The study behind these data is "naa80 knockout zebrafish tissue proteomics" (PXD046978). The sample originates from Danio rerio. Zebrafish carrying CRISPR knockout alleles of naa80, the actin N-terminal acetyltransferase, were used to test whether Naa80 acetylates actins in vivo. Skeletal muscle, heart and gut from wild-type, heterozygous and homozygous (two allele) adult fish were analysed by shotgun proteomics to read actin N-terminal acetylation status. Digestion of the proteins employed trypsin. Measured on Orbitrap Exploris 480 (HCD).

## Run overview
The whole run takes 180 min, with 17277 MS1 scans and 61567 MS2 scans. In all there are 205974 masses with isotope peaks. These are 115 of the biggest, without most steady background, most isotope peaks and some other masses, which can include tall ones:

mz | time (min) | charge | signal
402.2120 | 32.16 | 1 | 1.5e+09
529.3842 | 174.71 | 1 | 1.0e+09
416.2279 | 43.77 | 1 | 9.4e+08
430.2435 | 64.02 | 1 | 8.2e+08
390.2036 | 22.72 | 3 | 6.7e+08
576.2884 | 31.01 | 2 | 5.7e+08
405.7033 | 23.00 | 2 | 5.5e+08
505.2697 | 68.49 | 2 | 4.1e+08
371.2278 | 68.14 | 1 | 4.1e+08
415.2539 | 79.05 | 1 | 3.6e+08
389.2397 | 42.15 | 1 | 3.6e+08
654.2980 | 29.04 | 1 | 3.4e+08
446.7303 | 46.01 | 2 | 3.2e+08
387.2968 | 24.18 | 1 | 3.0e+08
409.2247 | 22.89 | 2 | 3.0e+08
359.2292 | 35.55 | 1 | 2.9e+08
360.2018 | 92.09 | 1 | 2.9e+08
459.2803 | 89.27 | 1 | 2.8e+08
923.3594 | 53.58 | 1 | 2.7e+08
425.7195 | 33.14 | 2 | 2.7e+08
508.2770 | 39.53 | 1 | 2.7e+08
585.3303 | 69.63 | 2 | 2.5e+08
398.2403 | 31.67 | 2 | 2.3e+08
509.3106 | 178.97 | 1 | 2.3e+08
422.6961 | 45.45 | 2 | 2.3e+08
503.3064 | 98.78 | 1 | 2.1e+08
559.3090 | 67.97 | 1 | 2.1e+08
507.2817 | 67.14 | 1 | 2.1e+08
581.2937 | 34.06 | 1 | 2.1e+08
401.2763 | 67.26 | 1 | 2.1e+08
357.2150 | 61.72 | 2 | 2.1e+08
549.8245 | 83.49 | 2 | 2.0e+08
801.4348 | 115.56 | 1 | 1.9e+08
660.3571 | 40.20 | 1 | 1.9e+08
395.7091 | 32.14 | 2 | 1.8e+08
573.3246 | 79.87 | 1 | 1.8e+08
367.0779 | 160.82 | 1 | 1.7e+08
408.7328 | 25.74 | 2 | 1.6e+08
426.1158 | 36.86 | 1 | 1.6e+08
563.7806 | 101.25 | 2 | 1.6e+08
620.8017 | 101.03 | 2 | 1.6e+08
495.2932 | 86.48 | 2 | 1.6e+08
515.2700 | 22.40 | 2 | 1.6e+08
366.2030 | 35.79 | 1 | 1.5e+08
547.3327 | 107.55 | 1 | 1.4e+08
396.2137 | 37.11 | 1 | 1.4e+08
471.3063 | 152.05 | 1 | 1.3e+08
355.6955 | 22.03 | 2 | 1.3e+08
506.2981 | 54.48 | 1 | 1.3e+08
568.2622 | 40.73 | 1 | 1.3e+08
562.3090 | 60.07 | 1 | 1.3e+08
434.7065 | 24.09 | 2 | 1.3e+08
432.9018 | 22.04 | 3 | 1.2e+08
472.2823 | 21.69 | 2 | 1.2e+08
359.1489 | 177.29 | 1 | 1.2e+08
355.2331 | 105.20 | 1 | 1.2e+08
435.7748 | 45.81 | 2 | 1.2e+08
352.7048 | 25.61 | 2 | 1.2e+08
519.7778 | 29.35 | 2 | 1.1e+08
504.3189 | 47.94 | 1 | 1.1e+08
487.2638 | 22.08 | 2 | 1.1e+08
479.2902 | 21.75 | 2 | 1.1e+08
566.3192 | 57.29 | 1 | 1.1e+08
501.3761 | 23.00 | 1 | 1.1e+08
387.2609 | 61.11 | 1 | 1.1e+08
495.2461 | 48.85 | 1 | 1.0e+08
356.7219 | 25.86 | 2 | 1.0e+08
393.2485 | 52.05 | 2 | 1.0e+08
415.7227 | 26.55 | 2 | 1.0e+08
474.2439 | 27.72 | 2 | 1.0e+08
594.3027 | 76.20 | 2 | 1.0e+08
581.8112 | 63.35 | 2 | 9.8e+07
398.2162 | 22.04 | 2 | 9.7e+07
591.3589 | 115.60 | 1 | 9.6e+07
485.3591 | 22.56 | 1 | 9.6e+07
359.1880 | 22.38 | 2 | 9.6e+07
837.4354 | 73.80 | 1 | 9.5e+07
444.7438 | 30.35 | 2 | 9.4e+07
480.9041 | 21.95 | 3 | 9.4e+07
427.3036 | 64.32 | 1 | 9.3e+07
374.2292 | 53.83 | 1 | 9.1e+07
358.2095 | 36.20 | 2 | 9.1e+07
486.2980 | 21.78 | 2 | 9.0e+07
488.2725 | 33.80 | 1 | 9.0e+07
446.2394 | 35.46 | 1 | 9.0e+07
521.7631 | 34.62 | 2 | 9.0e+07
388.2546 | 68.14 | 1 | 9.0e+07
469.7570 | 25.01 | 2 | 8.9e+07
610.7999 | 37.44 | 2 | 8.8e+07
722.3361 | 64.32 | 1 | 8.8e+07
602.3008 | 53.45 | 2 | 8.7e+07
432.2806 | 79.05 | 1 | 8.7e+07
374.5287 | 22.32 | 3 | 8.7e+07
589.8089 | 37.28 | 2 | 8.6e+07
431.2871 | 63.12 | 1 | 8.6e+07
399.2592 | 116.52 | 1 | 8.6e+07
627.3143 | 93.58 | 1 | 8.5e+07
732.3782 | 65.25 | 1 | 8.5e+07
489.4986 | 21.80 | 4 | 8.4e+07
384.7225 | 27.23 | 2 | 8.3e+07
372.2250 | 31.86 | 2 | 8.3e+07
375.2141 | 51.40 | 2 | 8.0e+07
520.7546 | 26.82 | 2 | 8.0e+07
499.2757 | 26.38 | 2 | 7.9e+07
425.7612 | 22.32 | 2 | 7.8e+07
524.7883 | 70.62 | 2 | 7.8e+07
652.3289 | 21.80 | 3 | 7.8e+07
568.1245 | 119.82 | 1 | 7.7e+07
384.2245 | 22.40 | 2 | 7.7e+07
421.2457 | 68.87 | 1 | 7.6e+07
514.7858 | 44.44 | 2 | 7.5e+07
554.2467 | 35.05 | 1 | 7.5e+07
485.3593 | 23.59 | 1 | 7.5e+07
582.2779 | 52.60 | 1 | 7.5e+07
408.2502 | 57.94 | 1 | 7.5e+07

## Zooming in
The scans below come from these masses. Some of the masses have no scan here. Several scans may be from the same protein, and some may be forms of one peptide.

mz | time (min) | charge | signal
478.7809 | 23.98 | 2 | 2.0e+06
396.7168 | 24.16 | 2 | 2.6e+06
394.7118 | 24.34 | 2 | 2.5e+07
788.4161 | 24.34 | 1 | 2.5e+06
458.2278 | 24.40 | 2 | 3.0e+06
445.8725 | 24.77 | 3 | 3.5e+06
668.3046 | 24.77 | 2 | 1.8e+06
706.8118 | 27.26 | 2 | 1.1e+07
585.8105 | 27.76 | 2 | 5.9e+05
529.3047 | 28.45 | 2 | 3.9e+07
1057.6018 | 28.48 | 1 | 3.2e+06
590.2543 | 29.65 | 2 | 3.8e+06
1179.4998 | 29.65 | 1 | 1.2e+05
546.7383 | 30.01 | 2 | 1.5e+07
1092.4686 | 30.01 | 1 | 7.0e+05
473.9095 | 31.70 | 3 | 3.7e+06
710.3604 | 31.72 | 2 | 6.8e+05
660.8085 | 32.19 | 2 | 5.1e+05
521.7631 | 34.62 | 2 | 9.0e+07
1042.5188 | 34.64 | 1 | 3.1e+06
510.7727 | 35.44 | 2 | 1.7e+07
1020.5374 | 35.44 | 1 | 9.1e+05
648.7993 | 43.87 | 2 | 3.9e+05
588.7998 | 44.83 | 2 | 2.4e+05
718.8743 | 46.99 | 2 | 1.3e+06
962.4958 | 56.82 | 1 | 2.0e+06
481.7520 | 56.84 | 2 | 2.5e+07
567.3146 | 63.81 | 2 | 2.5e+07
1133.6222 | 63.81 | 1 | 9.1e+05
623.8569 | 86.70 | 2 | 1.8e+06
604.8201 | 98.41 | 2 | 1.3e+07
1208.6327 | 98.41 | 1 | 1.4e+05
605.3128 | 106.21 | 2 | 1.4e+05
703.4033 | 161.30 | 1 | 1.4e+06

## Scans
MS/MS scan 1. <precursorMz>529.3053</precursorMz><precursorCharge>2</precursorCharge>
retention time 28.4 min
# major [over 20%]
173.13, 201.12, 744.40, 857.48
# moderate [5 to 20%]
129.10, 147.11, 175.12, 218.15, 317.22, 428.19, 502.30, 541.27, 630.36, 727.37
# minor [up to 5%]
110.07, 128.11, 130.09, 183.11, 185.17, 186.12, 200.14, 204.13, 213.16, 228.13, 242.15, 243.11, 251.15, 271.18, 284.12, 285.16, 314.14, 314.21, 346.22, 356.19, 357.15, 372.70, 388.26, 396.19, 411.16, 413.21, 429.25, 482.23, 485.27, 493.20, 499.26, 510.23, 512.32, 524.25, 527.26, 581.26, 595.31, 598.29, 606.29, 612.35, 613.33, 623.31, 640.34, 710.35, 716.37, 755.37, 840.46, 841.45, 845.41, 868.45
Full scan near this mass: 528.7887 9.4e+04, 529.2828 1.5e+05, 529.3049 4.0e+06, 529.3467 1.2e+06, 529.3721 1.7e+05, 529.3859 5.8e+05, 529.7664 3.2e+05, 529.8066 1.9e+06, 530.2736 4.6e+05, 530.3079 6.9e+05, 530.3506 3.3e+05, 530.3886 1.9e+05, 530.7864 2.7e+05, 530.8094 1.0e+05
Assignment: TVINQNAVAK (prob. 99%)
Identified fragments:
129.10  y1-H2O
130.09  y1-NH3
147.11  y1
173.13  a2
183.11  b2-H2O
185.17  internal-VI-CO
200.14  y2-H2O
201.12  b2
213.16  internal-VI
218.15  y2
228.13  internal-IN
242.15  internal-AVA
243.11  internal-NQ
285.16  internal-NAV
314.14  internal-QNA
314.21  b3
317.22  y3
356.19  internal-INQ
357.15  internal-NQN
372.70  y7²⁺
388.26  y4
413.21  internal-QNAV
428.19  internal-NQNA
429.25  y8²⁺
502.30  y5
613.33  y6-NH3
630.36  y6
727.37  y7-NH3
744.40  y7
840.46  b8
857.48  y8

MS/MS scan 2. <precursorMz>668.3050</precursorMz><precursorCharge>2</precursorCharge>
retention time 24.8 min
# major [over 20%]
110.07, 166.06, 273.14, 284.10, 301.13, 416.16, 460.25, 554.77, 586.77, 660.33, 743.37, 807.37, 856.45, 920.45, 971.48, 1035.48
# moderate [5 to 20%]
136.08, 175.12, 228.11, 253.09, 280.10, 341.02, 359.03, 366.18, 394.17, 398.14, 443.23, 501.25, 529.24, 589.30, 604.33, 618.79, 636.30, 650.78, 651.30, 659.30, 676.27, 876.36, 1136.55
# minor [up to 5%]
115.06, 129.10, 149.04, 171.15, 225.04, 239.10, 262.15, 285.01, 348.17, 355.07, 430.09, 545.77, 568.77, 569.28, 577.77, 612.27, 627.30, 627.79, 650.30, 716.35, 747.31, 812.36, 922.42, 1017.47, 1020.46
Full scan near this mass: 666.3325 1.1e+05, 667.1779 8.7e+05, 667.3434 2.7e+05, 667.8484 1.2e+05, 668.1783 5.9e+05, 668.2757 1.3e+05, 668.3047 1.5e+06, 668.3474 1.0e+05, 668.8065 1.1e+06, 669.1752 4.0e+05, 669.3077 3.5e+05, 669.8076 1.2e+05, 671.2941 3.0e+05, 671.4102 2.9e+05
Assignment: YHDIM(ox)AEPTSR (prob. 99%)
Identified fragments:
110.07  Imm-H
136.08  Imm-Y
175.12  y1
253.09  internal-HD
262.15  y2
273.14  a2
301.13  b2
366.18  internal-HDI
398.14  b3-H2O
416.16  b3
443.23  y4-NH3
460.25  y4
501.25  a4
529.24  b4
554.77  y10-CH4SO²⁺
577.77  y10-H2O²⁺
586.77  y10²⁺
589.30  y5
636.30  precursor-CH4SO²⁺
659.30  precursor-H2O²⁺
660.33  y6
676.27  b5
743.37  y7-CH4SO
747.31  b6
807.37  y7
812.36  b7-CH4SO
856.45  y8-CH4SO
876.36  b7
920.45  y8
971.48  y9-CH4SO
1017.47  y9-H2O
1035.48  y9

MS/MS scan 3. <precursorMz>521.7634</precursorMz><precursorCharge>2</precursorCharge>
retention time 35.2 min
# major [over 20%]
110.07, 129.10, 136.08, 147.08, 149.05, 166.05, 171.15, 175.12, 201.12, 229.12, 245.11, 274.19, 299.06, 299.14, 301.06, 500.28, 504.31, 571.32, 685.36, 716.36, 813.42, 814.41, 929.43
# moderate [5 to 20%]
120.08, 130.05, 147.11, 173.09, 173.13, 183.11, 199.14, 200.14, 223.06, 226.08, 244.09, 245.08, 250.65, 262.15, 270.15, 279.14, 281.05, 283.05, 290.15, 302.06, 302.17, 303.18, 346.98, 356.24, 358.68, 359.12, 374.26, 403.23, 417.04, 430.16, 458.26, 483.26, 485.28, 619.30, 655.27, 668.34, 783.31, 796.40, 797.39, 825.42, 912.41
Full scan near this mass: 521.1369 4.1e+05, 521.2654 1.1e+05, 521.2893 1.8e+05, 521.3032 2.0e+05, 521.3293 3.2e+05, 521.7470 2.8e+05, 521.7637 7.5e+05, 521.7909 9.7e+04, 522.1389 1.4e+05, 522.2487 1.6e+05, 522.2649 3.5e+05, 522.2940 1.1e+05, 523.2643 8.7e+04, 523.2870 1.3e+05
Assignment: IDENAPLDR (prob. 99%)
Identified fragments:
175.12  y1
201.12  a2
226.08  internal-EN-H2O
229.12  b2
244.09  internal-EN
245.08  internal-DE
250.65  y4²⁺
290.15  y2
359.12  internal-DEN
403.23  y3
430.16  internal-DENA
483.26  y4-NH3
500.28  y4
571.32  y5
668.34  y6-NH3
685.36  y6
796.40  y7-H2O
797.39  y7-NH3
814.41  y7
912.41  y8-NH3
929.43  y8

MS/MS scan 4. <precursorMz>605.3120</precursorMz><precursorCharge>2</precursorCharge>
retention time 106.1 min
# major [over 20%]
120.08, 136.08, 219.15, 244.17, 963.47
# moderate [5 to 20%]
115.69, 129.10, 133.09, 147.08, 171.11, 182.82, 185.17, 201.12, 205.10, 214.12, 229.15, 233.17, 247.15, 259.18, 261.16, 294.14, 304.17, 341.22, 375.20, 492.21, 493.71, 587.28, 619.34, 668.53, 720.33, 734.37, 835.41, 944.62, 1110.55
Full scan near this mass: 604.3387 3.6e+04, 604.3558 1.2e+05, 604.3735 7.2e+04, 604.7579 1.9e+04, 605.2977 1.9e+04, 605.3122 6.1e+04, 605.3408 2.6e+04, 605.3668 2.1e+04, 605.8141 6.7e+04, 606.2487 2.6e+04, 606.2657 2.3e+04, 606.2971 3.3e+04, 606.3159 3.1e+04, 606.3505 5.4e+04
Assignment: VFGATDFLN(deam)PK (prob. 95%)
Identified fragments:
120.08  Imm-F
129.10  y1-H2O
205.10  internal-FG
219.15  a2
233.17  internal-FL-CO
244.17  y2
247.15  b2
261.16  internal-FL
304.17  b3
375.20  b4
619.34  y5
720.33  b7-H2O
734.37  y6
835.41  y7
963.47  y9
1110.55  y10

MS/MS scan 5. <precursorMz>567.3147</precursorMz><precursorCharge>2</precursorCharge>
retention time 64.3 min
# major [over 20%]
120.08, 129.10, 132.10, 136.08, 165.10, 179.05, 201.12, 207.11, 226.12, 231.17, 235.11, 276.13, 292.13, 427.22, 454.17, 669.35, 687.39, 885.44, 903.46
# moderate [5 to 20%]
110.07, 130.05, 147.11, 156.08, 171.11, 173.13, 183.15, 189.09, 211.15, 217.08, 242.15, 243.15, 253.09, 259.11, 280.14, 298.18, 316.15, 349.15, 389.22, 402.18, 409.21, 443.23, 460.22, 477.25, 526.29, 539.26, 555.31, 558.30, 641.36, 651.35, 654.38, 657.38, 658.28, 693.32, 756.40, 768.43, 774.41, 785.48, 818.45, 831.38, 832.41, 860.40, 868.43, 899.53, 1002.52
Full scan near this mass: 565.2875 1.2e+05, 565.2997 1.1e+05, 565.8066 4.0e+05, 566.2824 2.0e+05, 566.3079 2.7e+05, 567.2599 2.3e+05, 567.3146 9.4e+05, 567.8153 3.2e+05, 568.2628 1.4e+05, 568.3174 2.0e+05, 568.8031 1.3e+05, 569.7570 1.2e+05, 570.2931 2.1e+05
Assignment: AYNKPISEVL (prob. 99%)
Identified fragments:
132.10  y1
136.08  Imm-Y
173.13  internal-IS-CO
183.15  internal-PI-CO
189.09  internal-SE-CO
201.12  internal-IS
207.11  a2
211.15  internal-PI
217.08  internal-SE
231.17  y2
235.11  b2
243.15  internal-NK
298.18  internal-PIS
316.15  internal-SEV
349.15  b3
427.22  internal-PISE
443.23  b8-H2O²⁺
460.22  b4-NH3
477.25  b4
526.29  internal-PISEV
558.30  precursor-H2O²⁺
657.38  y6
687.39  b6
756.40  b7-H2O
774.41  b7
785.48  y7
885.44  b8-H2O
899.53  y8
903.46  b8
1002.52  b9

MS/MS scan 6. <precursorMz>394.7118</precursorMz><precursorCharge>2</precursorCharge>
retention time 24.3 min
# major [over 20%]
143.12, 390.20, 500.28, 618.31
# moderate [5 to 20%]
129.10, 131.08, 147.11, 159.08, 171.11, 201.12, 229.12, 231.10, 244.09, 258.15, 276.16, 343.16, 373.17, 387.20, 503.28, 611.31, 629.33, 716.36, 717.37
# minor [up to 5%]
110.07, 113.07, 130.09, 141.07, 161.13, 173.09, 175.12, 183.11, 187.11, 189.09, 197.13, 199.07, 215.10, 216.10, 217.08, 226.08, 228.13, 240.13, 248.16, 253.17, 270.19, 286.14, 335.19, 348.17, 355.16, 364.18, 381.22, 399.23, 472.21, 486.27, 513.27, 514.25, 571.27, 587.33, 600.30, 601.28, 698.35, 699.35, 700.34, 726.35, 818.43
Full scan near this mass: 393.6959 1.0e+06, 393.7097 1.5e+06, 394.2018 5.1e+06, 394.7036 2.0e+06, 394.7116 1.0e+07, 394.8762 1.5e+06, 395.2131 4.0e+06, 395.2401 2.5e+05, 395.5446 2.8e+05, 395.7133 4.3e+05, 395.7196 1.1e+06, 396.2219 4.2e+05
Assignment: AVDINEK (prob. 99%)
Identified fragments:
129.10  y1-H2O
130.09  y1-NH3
143.12  a2
147.11  y1
171.11  b2
187.11  internal-VD-CO
201.12  internal-DI-CO
215.10  internal-VD
216.10  internal-NE-CO
226.08  internal-NE-H2O
228.13  internal-IN
229.12  internal-DI
244.09  internal-NE
258.15  a3
276.16  y2
286.14  b3
343.16  internal-DIN
373.17  y3-NH3
390.20  y3
472.21  internal-DINE
503.28  y4
513.27  b5
600.30  y5-H2O
601.28  y5-NH3
618.31  y5

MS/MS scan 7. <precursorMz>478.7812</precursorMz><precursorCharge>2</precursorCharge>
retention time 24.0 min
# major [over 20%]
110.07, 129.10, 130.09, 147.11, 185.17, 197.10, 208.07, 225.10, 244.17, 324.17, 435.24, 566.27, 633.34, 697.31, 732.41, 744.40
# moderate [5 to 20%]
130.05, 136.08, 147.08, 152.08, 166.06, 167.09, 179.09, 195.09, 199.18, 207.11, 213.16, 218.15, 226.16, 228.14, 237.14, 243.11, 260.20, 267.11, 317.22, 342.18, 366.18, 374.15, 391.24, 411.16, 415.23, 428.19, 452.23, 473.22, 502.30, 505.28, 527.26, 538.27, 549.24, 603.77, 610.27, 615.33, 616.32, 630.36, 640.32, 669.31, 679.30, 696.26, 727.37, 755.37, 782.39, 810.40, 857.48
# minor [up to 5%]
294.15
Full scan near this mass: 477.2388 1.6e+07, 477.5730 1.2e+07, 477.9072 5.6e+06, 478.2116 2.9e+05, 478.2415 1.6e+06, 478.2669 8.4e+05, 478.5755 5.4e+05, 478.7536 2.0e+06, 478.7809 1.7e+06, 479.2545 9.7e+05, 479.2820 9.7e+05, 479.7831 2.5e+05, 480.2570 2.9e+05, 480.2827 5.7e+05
Relative to scan 1, this peptide measures about 101.05 Da lighter. Shared peaks include scan 1's y1, y2, y3, y5, y6, y7 and y8. Shifted by that mass: that scan's b3 to 213.16 (b2 here).
Assignment: VINQNAVAK (prob. 99%)
Identified fragments:
129.10  y1-H2O
130.09  y1-NH3
147.11  y1
185.17  a2
213.16  b2
218.15  y2
317.22  y3
428.19  internal-NQNA
502.30  y5
630.36  y6
727.37  y7-NH3
744.40  y7
857.48  y8

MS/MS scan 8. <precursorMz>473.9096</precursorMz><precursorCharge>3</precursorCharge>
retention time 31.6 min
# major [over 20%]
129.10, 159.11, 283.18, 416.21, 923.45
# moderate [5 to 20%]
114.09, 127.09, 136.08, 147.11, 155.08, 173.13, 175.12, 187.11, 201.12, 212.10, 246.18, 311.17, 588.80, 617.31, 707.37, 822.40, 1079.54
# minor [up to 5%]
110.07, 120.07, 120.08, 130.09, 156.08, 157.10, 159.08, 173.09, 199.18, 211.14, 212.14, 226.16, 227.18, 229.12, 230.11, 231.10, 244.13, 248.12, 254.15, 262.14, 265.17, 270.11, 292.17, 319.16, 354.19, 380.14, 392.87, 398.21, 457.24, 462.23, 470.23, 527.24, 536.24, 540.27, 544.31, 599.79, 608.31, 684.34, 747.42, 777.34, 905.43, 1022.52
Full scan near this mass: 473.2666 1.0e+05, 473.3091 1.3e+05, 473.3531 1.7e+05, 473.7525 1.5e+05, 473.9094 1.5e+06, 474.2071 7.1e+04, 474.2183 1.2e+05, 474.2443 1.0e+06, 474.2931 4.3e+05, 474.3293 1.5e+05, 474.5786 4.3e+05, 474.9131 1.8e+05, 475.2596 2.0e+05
Assignment: SVGPGVTDYKPGDK (prob. 99%)
Identified fragments:
127.09  internal-GP-CO
129.10  y1-H2O
130.09  y1-NH3
136.08  Imm-Y
147.11  y1
155.08  internal-GP
157.10  internal-VG
159.11  a2
173.13  internal-VT-CO
187.11  b2
201.12  internal-VT
212.10  internal-GPG
226.16  internal-KP
244.13  b3
254.15  internal-VGP
262.14  y2
270.11  internal-PGD
283.18  internal-KPG
292.17  internal-YK
311.17  internal-VGPG
319.16  y3
354.19  y6²⁺
380.14  internal-TDY
392.87  y11³⁺
398.21  b5
416.21  y4
462.23  y8²⁺
470.23  internal-PGVTD
540.27  y10²⁺
544.31  y5
588.80  y11²⁺
608.31  y12-H2O²⁺
617.31  y12²⁺
707.37  y6
822.40  y7
905.43  y8-H2O
923.45  y8
1022.52  y9
1079.54  y10

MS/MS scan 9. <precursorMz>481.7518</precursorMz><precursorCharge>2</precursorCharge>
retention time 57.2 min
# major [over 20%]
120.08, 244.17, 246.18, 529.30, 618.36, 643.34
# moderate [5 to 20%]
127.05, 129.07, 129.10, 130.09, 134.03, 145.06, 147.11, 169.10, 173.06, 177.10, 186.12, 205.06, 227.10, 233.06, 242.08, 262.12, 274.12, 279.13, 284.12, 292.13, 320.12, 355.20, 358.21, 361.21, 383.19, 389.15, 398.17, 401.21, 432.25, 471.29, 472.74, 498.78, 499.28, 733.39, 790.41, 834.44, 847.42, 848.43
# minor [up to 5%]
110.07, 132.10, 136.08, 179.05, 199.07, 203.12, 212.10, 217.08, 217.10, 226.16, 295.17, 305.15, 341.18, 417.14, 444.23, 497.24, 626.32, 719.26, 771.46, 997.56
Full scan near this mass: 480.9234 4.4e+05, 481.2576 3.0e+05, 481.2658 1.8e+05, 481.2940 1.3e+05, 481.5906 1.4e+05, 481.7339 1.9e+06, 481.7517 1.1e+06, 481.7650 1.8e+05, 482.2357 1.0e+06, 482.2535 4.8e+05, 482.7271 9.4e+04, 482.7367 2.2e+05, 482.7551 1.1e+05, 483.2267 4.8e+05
Assignment: GATDFLNPK (prob. 99%)
Identified fragments:
120.08  Imm-F
129.07  b2
129.10  y1-H2O
130.09  y1-NH3
147.11  y1
212.10  b3-H2O
226.16  y2-H2O
244.17  y2
341.18  y3-NH3
358.21  y3
444.23  y8-H2O²⁺
471.29  y4
472.74  precursor-H2O²⁺
618.36  y5
733.39  y6
834.44  y7

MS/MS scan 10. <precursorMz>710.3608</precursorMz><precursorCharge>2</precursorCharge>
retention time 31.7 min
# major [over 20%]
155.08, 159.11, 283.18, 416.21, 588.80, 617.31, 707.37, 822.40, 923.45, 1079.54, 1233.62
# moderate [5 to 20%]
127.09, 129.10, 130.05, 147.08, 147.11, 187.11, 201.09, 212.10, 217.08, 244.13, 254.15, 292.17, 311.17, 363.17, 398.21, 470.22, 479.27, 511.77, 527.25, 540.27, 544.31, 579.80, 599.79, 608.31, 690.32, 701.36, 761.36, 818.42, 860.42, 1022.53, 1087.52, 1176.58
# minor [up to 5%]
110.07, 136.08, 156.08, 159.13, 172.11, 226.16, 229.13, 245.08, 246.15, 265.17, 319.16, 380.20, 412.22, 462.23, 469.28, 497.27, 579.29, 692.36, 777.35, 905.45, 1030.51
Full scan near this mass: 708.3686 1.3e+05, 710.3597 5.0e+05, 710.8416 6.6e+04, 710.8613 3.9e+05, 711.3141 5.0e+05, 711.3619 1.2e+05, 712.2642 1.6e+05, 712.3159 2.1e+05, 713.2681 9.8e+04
The same neutral mass as scan 8, in a different charge state and at about the same time. Recurring here: that scan's y7, y8, y8²⁺, y9, y10, y10²⁺, y11²⁺ and y12²⁺.
Assignment: SVGPGVTDYKPGDK (prob. 99%)
Identified fragments:
127.09  internal-GP-CO
129.10  y1-H2O
136.08  Imm-Y
147.11  y1
155.08  internal-GP
159.11  a2
187.11  b2
212.10  internal-GPG
217.08  internal-TD
226.16  internal-KP
244.13  b3
254.15  internal-VGP
283.18  internal-KPG
292.17  internal-YK
311.17  internal-VGPG
319.16  y3
380.20  b5-H2O
398.21  b5
416.21  y4
462.23  y8²⁺
469.28  a6
479.27  b6-H2O
497.27  b6
511.77  y9²⁺
540.27  y10²⁺
544.31  y5
579.80  b12²⁺
588.80  y11²⁺
608.31  y12-H2O²⁺
617.31  y12²⁺
701.36  precursor-H2O²⁺
707.37  y6
822.40  y7
905.45  y8-H2O
923.45  y8
1022.53  y9
1079.54  y10
1176.58  y11
1233.62  y12

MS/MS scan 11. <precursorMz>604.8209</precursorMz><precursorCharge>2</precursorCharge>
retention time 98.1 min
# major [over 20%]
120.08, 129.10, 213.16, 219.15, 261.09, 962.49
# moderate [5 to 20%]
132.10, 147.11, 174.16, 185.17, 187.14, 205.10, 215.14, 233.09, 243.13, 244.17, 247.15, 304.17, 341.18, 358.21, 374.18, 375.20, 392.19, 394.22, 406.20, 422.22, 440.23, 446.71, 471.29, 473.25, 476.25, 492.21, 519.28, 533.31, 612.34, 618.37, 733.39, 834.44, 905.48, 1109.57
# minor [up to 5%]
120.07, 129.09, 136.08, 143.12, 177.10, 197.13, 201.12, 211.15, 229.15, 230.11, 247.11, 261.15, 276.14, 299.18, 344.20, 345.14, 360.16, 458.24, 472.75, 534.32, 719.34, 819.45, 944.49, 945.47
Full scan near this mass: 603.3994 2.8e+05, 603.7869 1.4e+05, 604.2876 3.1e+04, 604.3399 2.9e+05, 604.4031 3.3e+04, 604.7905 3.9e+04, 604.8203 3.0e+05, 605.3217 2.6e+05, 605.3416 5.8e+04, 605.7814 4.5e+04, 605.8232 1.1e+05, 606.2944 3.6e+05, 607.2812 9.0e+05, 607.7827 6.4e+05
Compared with scan 4, this peptide measures about 0.98 Da lighter. Recurring here: scan 4's b2, b3, b4 and y2. Shifted by that mass: scan 4's y5 to 618.37, y6 to 733.39, y7 to 834.44, y9 to 962.49, y10 to 1109.57.
Assignment: VFGATDFLNPK (prob. 99%)
Identified fragments:
120.08  Imm-F
129.10  y1-H2O
147.11  y1
177.10  internal-FG-CO
205.10  internal-FG
219.15  a2
230.11  internal-GAT
244.17  y2
247.15  b2
276.14  internal-FGA
304.17  b3
341.18  y3-NH3
345.14  internal-GATD
358.21  y3
375.20  b4
458.24  b5-H2O
471.29  y4
472.75  y9-H2O²⁺
476.25  b5
618.37  y5
733.39  y6
834.44  y7
905.48  y8
944.49  y9-H2O
945.47  y9-NH3
962.49  y9
1109.57  y10

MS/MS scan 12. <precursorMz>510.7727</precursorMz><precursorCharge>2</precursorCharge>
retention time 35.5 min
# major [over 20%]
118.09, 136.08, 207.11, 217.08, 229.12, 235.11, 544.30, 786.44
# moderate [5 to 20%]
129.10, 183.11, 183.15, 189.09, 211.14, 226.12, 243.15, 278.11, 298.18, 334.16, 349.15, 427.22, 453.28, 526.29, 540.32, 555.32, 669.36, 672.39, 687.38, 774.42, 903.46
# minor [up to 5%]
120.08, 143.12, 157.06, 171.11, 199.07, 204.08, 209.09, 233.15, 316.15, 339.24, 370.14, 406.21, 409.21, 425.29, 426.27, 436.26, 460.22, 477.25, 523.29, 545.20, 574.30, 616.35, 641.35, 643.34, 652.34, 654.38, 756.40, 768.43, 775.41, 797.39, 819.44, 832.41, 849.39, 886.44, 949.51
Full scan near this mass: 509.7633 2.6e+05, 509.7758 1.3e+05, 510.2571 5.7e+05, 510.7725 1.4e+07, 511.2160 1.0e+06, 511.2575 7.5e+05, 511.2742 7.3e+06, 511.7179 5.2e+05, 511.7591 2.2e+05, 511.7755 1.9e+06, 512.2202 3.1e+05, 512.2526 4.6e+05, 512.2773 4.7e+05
Against scan 5, this peptide measures about 113.08 Da lighter. The peaks in common include scan 5's b2, b3, b4, b6, b7 and b8. Moved by the same mass: scan 5's y2 to 118.09 (y1 here), y6 to 544.30 (y5 here), y7 to 672.39 (y6 here), y8 to 786.44 (y7 here).
Assignment: AYNKPISEV (prob. 99%)
Identified fragments:
118.09  y1
136.08  Imm-Y
183.15  internal-PI-CO
189.09  internal-SE-CO
199.07  internal-SE-H2O
207.11  a2
211.14  internal-PI
217.08  internal-SE
229.12  y2-H2O
235.11  b2
243.15  internal-NK
278.11  internal-YN
298.18  internal-PIS
316.15  y3-H2O
334.16  y3
339.24  internal-KPI
349.15  b3
406.21  internal-YNK
426.27  internal-KPIS
427.22  internal-PISE
453.28  internal-NKPI
460.22  b4-NH3
477.25  b4
526.29  y5-H2O
544.30  y5
574.30  b5
654.38  y6-H2O
672.39  y6
687.38  b6
756.40  b7-H2O
768.43  y7-H2O
774.42  b7
786.44  y7
886.44  b8-NH3
903.46  b8

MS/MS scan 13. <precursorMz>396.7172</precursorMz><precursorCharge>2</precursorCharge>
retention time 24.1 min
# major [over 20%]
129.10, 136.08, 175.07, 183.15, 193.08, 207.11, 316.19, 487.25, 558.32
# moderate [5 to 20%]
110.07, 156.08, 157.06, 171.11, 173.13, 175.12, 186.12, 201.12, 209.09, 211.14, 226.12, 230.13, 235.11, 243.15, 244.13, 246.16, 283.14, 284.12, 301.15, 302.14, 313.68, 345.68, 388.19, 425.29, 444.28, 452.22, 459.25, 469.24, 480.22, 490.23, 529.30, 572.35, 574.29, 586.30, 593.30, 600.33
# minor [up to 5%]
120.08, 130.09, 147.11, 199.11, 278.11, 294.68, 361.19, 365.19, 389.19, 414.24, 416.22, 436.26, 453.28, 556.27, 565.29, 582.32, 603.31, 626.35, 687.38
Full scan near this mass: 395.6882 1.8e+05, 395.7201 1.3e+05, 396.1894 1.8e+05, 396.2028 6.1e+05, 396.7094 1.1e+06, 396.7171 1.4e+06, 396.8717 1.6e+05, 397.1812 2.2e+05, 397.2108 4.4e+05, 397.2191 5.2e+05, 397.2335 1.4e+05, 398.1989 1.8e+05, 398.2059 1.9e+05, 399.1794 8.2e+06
Relative to scan 12, this peptide measures about 228.11 Da lighter. Recurring here: scan 12's b2, b5 and b6. Shifted by that mass: that scan's y5 to 316.19 (y3 here), y6 to 444.28 (y4 here), y7 to 558.32 (y5 here).
Assignment: AYNKPIS (prob. 95%)
Identified fragments:
136.08  Imm-Y
201.12  y2-H2O
207.11  a2
235.11  b2
316.19  y3
444.28  y4
453.28  internal-NKPI
558.32  y5
574.29  b5
687.38  b6

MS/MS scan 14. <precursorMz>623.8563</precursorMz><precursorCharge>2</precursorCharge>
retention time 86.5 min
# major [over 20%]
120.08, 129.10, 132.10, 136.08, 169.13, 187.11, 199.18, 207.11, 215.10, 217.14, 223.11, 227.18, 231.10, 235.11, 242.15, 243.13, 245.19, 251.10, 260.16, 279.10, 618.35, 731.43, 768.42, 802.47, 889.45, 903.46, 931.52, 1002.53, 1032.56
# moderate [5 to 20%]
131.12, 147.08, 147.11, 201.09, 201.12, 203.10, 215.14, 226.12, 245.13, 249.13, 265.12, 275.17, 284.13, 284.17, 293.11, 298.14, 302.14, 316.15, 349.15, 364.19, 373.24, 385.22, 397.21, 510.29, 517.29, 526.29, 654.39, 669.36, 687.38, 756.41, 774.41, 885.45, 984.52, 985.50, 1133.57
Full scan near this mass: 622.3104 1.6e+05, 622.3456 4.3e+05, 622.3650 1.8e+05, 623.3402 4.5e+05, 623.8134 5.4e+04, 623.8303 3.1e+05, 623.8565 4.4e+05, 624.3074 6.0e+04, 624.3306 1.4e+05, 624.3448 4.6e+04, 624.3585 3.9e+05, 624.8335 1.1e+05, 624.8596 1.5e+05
Compared with scan 5, the neutral mass is about 113.08 Da heavier. The peaks in common include scan 5's b2, b3, b6, b7, b8, b9 and y1.
Assignment: AYNKPISEVLI (prob. 99%)
Identified fragments:
132.10  y1
136.08  Imm-Y
207.11  a2
227.18  y2-H2O
235.11  b2
245.19  y2
298.14  internal-SEV-H2O
316.15  internal-SEV
349.15  b3
526.29  internal-PISEV
687.38  b6
756.41  b7-H2O
774.41  b7
885.45  b8-H2O
903.46  b8
984.52  b9-H2O
985.50  b9-NH3
1002.53  b9

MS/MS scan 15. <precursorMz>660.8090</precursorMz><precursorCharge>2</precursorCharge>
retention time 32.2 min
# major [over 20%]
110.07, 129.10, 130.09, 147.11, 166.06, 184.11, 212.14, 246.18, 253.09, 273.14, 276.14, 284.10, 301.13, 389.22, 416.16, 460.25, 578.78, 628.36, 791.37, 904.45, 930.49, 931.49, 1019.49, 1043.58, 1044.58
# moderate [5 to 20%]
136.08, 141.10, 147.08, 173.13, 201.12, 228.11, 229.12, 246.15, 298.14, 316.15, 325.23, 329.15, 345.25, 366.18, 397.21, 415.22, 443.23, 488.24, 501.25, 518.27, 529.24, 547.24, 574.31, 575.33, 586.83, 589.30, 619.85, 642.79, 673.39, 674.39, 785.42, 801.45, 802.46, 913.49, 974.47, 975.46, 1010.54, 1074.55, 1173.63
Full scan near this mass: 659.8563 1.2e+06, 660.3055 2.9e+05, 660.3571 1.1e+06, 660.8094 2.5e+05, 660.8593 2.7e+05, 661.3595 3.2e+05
Assignment: YHDIMAEPTSR as its M+1 isotope (prob. 99%)
Identified fragments:
110.07  Imm-H
136.08  Imm-Y
273.14  a2
298.14  internal-AEP
301.13  b2
366.18  internal-HDI
416.16  b3
443.23  y4-NH3
460.25  y4
501.25  y9-H2O²⁺
529.24  b4
578.78  y10²⁺
589.30  y5
791.37  y7
904.45  y8
1019.49  y9

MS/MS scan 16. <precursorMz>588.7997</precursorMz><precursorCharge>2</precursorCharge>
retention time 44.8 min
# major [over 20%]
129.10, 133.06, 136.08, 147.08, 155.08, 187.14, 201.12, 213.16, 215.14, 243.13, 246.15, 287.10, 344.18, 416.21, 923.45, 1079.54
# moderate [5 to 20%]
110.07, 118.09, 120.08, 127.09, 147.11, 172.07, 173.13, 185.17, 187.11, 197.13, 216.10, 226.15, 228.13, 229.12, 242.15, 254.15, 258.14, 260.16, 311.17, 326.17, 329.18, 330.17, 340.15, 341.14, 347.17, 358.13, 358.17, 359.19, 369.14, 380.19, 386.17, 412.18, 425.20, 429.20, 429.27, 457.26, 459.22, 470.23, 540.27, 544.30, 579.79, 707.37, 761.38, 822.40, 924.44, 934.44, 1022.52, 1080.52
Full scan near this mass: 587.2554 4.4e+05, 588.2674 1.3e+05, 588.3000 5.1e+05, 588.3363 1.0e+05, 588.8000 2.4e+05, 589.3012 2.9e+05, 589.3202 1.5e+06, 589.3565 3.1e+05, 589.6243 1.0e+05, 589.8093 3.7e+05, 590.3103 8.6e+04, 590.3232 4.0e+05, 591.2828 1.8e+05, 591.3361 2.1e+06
Relative to scan 8, the neutral mass is about 243.12 Da lighter. Shared peaks include that scan's y4, y5, y6, y7, y8, y9, y10 and y10²⁺. Shifted by that mass: that scan's b5 to 155.08 (b2 here).
Assignment: PGVTDYKPGDK (prob. 99%)
Identified fragments:
127.09  a2
129.10  y1-H2O
136.08  Imm-Y
147.11  y1
155.08  b2
226.15  a3
254.15  b3
258.14  internal-GVT
416.21  y4
470.23  b5
540.27  y10²⁺
544.30  y5
579.79  precursor-H2O²⁺
707.37  y6
761.38  b7
822.40  y7
923.45  y8
1022.52  y9
1079.54  y10

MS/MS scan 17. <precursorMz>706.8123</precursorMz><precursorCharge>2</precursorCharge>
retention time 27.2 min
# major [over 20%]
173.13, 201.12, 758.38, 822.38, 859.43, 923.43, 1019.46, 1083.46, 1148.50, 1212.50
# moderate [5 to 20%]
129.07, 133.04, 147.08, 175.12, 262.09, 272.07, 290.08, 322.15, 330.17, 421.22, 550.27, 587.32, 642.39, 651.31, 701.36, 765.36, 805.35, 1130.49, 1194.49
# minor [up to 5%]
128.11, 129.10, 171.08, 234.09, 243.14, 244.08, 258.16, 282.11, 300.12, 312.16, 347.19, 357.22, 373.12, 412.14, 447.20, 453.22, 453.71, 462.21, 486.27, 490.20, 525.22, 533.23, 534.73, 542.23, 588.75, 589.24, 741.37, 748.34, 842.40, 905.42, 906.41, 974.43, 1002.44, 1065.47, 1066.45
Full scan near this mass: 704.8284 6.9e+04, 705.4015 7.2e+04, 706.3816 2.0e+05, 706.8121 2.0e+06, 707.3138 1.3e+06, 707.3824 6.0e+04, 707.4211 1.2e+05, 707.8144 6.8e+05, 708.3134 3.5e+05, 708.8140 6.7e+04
Assignment: SIEC(cam)TGNTEVM(ox)R (prob. 99%)
Identified fragments:
133.04  Imm-C(cam)
173.13  a2
175.12  y1
201.12  b2
234.09  internal-C(cam)T-CO
243.14  internal-IE
244.08  internal-C(cam)T-H2O
258.16  y2-CH4SO
262.09  internal-C(cam)T
272.07  internal-EC(cam)-H2O
290.08  internal-EC(cam)
312.16  b3-H2O
322.15  y2
330.17  b3
357.22  y3-CH4SO
421.22  y3
453.22  y8-H2O²⁺
453.71  y8-NH3²⁺
486.27  y4-CH4SO
490.20  b4
542.23  y9²⁺
550.27  y4
587.32  y5-CH4SO
651.31  y5
701.36  y6-CH4SO
758.38  y7-CH4SO
765.36  y6
805.35  y7-NH3
822.38  y7
859.43  y8-CH4SO
905.42  y8-H2O
906.41  y8-NH3
923.43  y8
1019.46  y9-CH4SO
1083.46  y9
1148.50  y10-CH4SO
1194.49  y10-H2O
1212.50  y10

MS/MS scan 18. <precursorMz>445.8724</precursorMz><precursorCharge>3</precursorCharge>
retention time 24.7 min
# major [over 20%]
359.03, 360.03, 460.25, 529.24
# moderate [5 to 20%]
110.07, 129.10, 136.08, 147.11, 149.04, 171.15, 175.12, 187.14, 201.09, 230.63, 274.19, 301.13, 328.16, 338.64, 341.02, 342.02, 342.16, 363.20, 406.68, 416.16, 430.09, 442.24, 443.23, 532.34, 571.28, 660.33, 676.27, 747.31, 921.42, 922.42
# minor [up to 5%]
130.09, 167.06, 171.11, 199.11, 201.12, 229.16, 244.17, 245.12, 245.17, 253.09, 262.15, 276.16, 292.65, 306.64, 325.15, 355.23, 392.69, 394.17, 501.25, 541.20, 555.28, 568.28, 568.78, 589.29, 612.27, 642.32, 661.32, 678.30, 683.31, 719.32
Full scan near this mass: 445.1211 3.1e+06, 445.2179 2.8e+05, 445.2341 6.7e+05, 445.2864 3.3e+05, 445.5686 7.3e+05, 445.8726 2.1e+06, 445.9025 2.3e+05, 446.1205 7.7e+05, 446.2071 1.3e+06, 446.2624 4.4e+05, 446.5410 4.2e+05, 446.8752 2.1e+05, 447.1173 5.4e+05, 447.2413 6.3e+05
Same neutral mass as scan 2, in a different charge state and at about the same time. Shared peaks include scan 2's b4, b5, b6, y1, y2, y4, y5 and y6.
Assignment: YHDIM(ox)AEPTSR (prob. 99%)
Identified fragments:
110.07  Imm-H
136.08  Imm-Y
171.11  internal-PT-CO
175.12  y1
199.11  internal-PT
201.09  internal-AE
230.63  y4²⁺
245.12  y2-NH3
253.09  internal-HD
262.15  y2
301.13  b2
338.64  b5²⁺
363.20  y3
416.16  b3
442.24  y4-H2O
443.23  y4-NH3
460.25  y4
501.25  a4
529.24  b4
571.28  y5-H2O
589.29  y5
642.32  y6-H2O
660.33  y6
676.27  b5
683.31  b6-CH4SO
719.32  a6
747.31  b6

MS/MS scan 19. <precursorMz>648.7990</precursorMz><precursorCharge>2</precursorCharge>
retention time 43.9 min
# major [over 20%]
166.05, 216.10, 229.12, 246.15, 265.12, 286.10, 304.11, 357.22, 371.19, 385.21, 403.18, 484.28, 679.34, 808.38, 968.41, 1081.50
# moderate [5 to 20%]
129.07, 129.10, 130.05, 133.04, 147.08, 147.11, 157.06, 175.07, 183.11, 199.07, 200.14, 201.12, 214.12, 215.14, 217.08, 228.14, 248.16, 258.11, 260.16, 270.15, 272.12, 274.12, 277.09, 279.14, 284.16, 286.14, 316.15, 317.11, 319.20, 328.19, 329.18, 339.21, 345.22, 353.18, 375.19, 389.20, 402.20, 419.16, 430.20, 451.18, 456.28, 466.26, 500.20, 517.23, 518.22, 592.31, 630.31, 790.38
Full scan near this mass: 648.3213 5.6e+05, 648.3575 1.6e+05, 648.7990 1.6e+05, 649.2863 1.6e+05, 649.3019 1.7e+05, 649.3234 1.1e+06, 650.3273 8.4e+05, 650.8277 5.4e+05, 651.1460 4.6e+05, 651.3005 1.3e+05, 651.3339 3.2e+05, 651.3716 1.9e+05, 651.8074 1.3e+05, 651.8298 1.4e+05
Assignment: TNLC(cam)ESSWATK (prob. 99%)
Identified fragments:
129.10  y1-H2O
133.04  Imm-C(cam)
147.11  y1
199.07  b2-NH3
216.10  b2
248.16  y2
319.20  y3
329.18  b3
592.31  y5
679.34  y6
790.38  y7-H2O
808.38  y7
968.41  y8
1081.50  y9

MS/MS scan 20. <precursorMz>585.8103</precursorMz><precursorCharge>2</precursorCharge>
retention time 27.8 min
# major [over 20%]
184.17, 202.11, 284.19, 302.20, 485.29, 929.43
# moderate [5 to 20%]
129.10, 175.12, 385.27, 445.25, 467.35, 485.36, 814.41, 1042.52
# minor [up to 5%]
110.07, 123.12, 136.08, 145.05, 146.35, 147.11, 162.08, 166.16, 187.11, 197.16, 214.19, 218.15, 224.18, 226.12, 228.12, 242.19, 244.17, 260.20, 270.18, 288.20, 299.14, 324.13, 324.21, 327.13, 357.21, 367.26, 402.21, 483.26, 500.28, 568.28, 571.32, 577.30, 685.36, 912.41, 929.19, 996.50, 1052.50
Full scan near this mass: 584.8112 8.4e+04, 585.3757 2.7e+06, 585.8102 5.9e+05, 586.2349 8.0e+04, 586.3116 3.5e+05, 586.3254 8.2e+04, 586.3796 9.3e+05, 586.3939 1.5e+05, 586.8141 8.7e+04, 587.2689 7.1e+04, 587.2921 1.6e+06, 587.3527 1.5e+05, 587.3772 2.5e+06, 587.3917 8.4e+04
Compared with scan 3, this peptide measures about 128.09 Da heavier. Shared peaks include scan 3's y1, y4, y5, y6, y7 and y8. Moved by the same mass: scan 3's b2 to 357.21 (b3 here).
Assignment: KIDENAPLDR (prob. 90%)
Identified fragments:
175.12  y1
214.19  a2
224.18  b2-H2O
242.19  b2
357.21  b3
483.26  y4-NH3
500.28  y4
571.32  y5
577.30  precursor-NH3²⁺
685.36  y6
814.41  y7
912.41  y8-NH3
929.43  y8
996.50  b9
1042.52  y9

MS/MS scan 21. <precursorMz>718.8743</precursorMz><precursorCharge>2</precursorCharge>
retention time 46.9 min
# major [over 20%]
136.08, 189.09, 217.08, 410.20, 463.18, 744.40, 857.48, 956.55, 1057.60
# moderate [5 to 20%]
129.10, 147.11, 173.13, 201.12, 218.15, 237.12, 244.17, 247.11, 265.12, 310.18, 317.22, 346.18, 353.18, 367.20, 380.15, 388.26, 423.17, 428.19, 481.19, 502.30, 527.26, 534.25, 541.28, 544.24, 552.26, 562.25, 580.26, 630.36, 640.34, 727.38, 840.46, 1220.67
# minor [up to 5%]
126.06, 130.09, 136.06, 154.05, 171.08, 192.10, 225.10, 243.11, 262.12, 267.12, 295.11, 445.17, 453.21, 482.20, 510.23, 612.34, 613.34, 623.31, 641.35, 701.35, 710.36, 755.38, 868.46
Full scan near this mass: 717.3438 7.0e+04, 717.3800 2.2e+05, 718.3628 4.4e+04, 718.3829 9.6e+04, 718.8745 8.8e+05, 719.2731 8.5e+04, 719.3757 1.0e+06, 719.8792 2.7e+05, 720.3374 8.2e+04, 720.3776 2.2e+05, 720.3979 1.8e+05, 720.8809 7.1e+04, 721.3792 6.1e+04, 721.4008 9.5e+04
Compared with scan 1, the neutral mass is about 379.14 Da heavier. Recurring here: that scan's y1, y2, y3, y4, y5, y6, y7 and y8. Moved by the same mass: that scan's b2 to 580.26 (b5 here).
Assignment: SEYTVINQNAVAK (prob. 99%)
Identified fragments:
129.10  y1-H2O
130.09  y1-NH3
136.08  Imm-Y
147.11  y1
189.09  a2
201.12  y2-NH3
217.08  b2
218.15  y2
237.12  internal-YT-CO
243.11  internal-NQ
247.11  internal-YT-H2O
265.12  internal-YT
317.22  y3
380.15  b3
388.26  y4
428.19  internal-NQNA
463.18  b4-H2O
481.19  b4
502.30  y5
552.26  a5
562.25  b5-H2O
580.26  b5
613.34  y6-NH3
630.36  y6
710.36  precursor-NH3²⁺
727.38  y7-NH3
744.40  y7
840.46  y8-NH3
857.48  y8
956.55  y9
1057.60  y10
1220.67  y11

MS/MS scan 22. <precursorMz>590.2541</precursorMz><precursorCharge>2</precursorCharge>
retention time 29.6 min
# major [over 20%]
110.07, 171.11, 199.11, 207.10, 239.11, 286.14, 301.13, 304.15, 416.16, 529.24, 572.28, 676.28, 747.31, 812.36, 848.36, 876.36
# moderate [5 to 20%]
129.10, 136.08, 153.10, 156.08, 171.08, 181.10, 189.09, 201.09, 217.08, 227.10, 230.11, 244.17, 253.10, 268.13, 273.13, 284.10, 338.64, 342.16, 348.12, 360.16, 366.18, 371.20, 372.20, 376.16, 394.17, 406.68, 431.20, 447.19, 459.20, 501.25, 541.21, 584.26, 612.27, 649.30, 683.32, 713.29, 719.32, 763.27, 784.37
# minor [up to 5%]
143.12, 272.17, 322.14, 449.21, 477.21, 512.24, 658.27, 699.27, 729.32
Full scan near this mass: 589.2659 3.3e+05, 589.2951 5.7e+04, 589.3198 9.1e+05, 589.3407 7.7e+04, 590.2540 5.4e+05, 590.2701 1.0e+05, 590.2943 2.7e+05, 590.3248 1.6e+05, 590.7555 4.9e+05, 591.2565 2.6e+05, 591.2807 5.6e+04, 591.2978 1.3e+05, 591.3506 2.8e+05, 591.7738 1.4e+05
Compared with scan 18, the neutral mass is about 156.10 Da lighter. Shared peaks include scan 18's b2, b3, b4, b5, b5²⁺ and b6. Moved by the same mass: scan 18's y3 to 207.10 (y2 here), y4 to 304.15 (y3 here).
Assignment: YHDIM(ox)AEPTS (prob. 99%)
Identified fragments:
110.07  Imm-H
136.08  Imm-Y
171.11  internal-PT-CO
181.10  internal-PT-H2O
189.09  y2-H2O
199.11  internal-PT
201.09  internal-AE
207.10  y2
227.10  internal-EP
253.10  internal-HD
273.13  a2
286.14  y3-H2O
301.13  b2
304.15  y3
338.64  b5²⁺
348.12  internal-M(ox)AE
366.18  internal-HDI
376.16  internal-DIM(ox)
416.16  b3
447.19  internal-DIM(ox)A
501.25  a4
529.24  b4
612.27  b5-CH4SO
676.28  b5
683.32  b6-CH4SO
719.32  a6
747.31  b6
812.36  b7-CH4SO
848.36  a7
876.36  b7

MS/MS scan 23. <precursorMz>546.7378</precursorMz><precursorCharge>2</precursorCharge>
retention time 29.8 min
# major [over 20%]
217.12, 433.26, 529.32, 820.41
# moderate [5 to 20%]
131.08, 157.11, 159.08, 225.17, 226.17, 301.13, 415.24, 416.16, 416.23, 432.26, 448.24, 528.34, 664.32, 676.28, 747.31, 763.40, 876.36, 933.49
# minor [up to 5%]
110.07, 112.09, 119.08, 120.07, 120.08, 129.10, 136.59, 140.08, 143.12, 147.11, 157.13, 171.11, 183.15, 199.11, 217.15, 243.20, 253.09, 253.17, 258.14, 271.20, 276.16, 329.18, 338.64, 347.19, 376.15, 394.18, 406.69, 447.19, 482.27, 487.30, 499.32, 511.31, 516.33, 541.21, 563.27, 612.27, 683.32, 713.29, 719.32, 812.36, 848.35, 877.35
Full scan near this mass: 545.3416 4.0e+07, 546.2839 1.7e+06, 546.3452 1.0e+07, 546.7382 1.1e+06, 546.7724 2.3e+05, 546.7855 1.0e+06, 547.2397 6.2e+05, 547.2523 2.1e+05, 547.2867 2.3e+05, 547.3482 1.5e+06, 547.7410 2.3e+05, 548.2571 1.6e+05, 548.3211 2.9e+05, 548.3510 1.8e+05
Compared with scan 22, this peptide measures about 87.03 Da lighter. The peaks in common include scan 22's b2, b3, b5, b5²⁺, b6 and b7. Shifted by that mass: scan 22's y2 to 120.07 (y1 here), y3 to 217.12 (y2 here).
Assignment: YHDIM(ox)AEPT (prob. 99%)
Identified fragments:
110.07  Imm-H
120.07  y1
199.11  y2-H2O
217.12  y2
301.13  b2
338.64  b5²⁺
376.15  internal-DIM(ox)
416.16  b3
447.19  internal-DIM(ox)A
676.28  b5
683.32  b6-CH4SO
719.32  a6
747.31  b6
812.36  b7-CH4SO
876.36  b7

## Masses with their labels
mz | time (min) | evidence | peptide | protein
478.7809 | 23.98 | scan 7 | VINQNAVAK | adh8a
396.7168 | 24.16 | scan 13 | AYNKPIS | adh8a
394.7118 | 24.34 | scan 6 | AVDINEK | adh8a
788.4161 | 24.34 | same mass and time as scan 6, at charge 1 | AVDINEK | adh8a
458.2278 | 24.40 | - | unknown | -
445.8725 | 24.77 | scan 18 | YHDIM(ox)AEPTSR | adh8a
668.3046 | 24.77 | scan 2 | YHDIM(ox)AEPTSR | adh8a
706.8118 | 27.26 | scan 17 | SIEC(cam)TGNTEVM(ox)R | adh8a
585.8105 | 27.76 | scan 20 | KIDENAPLDR | adh8a
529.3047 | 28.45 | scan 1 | TVINQNAVAK | adh8a
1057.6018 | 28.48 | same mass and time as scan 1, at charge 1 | TVINQNAVAK | adh8a
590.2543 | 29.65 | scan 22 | YHDIM(ox)AEPTS | adh8a
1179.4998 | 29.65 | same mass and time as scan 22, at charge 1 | YHDIM(ox)AEPTS | adh8a
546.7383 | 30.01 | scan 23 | YHDIM(ox)AEPT | adh8a
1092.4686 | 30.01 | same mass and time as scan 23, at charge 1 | YHDIM(ox)AEPT | adh8a
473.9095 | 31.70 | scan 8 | SVGPGVTDYKPGDK | adh8a
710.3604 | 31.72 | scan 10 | SVGPGVTDYKPGDK | adh8a
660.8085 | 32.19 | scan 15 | YHDIMAEPTSR as its M+1 isotope | adh8a
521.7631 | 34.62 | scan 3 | IDENAPLDR | adh8a
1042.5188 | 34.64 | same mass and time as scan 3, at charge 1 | IDENAPLDR | adh8a
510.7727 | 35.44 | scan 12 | AYNKPISEV | adh8a
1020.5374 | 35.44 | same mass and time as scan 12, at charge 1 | AYNKPISEV | adh8a
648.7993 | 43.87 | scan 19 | TNLC(cam)ESSWATK | adh8a
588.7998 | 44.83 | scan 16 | PGVTDYKPGDK | adh8a
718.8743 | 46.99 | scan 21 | SEYTVINQNAVAK | adh8a
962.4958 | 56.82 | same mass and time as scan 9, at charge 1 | GATDFLNPK | adh8a
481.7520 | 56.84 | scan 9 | GATDFLNPK | adh8a
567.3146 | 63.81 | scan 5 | AYNKPISEVL | adh8a
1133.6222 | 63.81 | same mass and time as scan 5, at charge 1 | AYNKPISEVL | adh8a
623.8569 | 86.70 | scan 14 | AYNKPISEVLI | adh8a
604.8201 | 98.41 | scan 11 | VFGATDFLNPK | adh8a
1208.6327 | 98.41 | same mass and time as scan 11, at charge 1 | VFGATDFLNPK | adh8a
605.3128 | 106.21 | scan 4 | VFGATDFLN(deam)PK | adh8a
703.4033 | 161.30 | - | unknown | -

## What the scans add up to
- Scans 1, 2, 3, 4, 5, 6, 7, 8, 9, 10, 11, 12, 13, 14, 15, 16, 17, 18, 19, 20, 21, 22 and 23: 19 peptides of Alcohol dehydrogenase 8a (adh8a, Q6P0S5). These scans cover residues 76-89, 109-130, 148-169, 222-228, 235-256 and 267-278 of its 377 residues.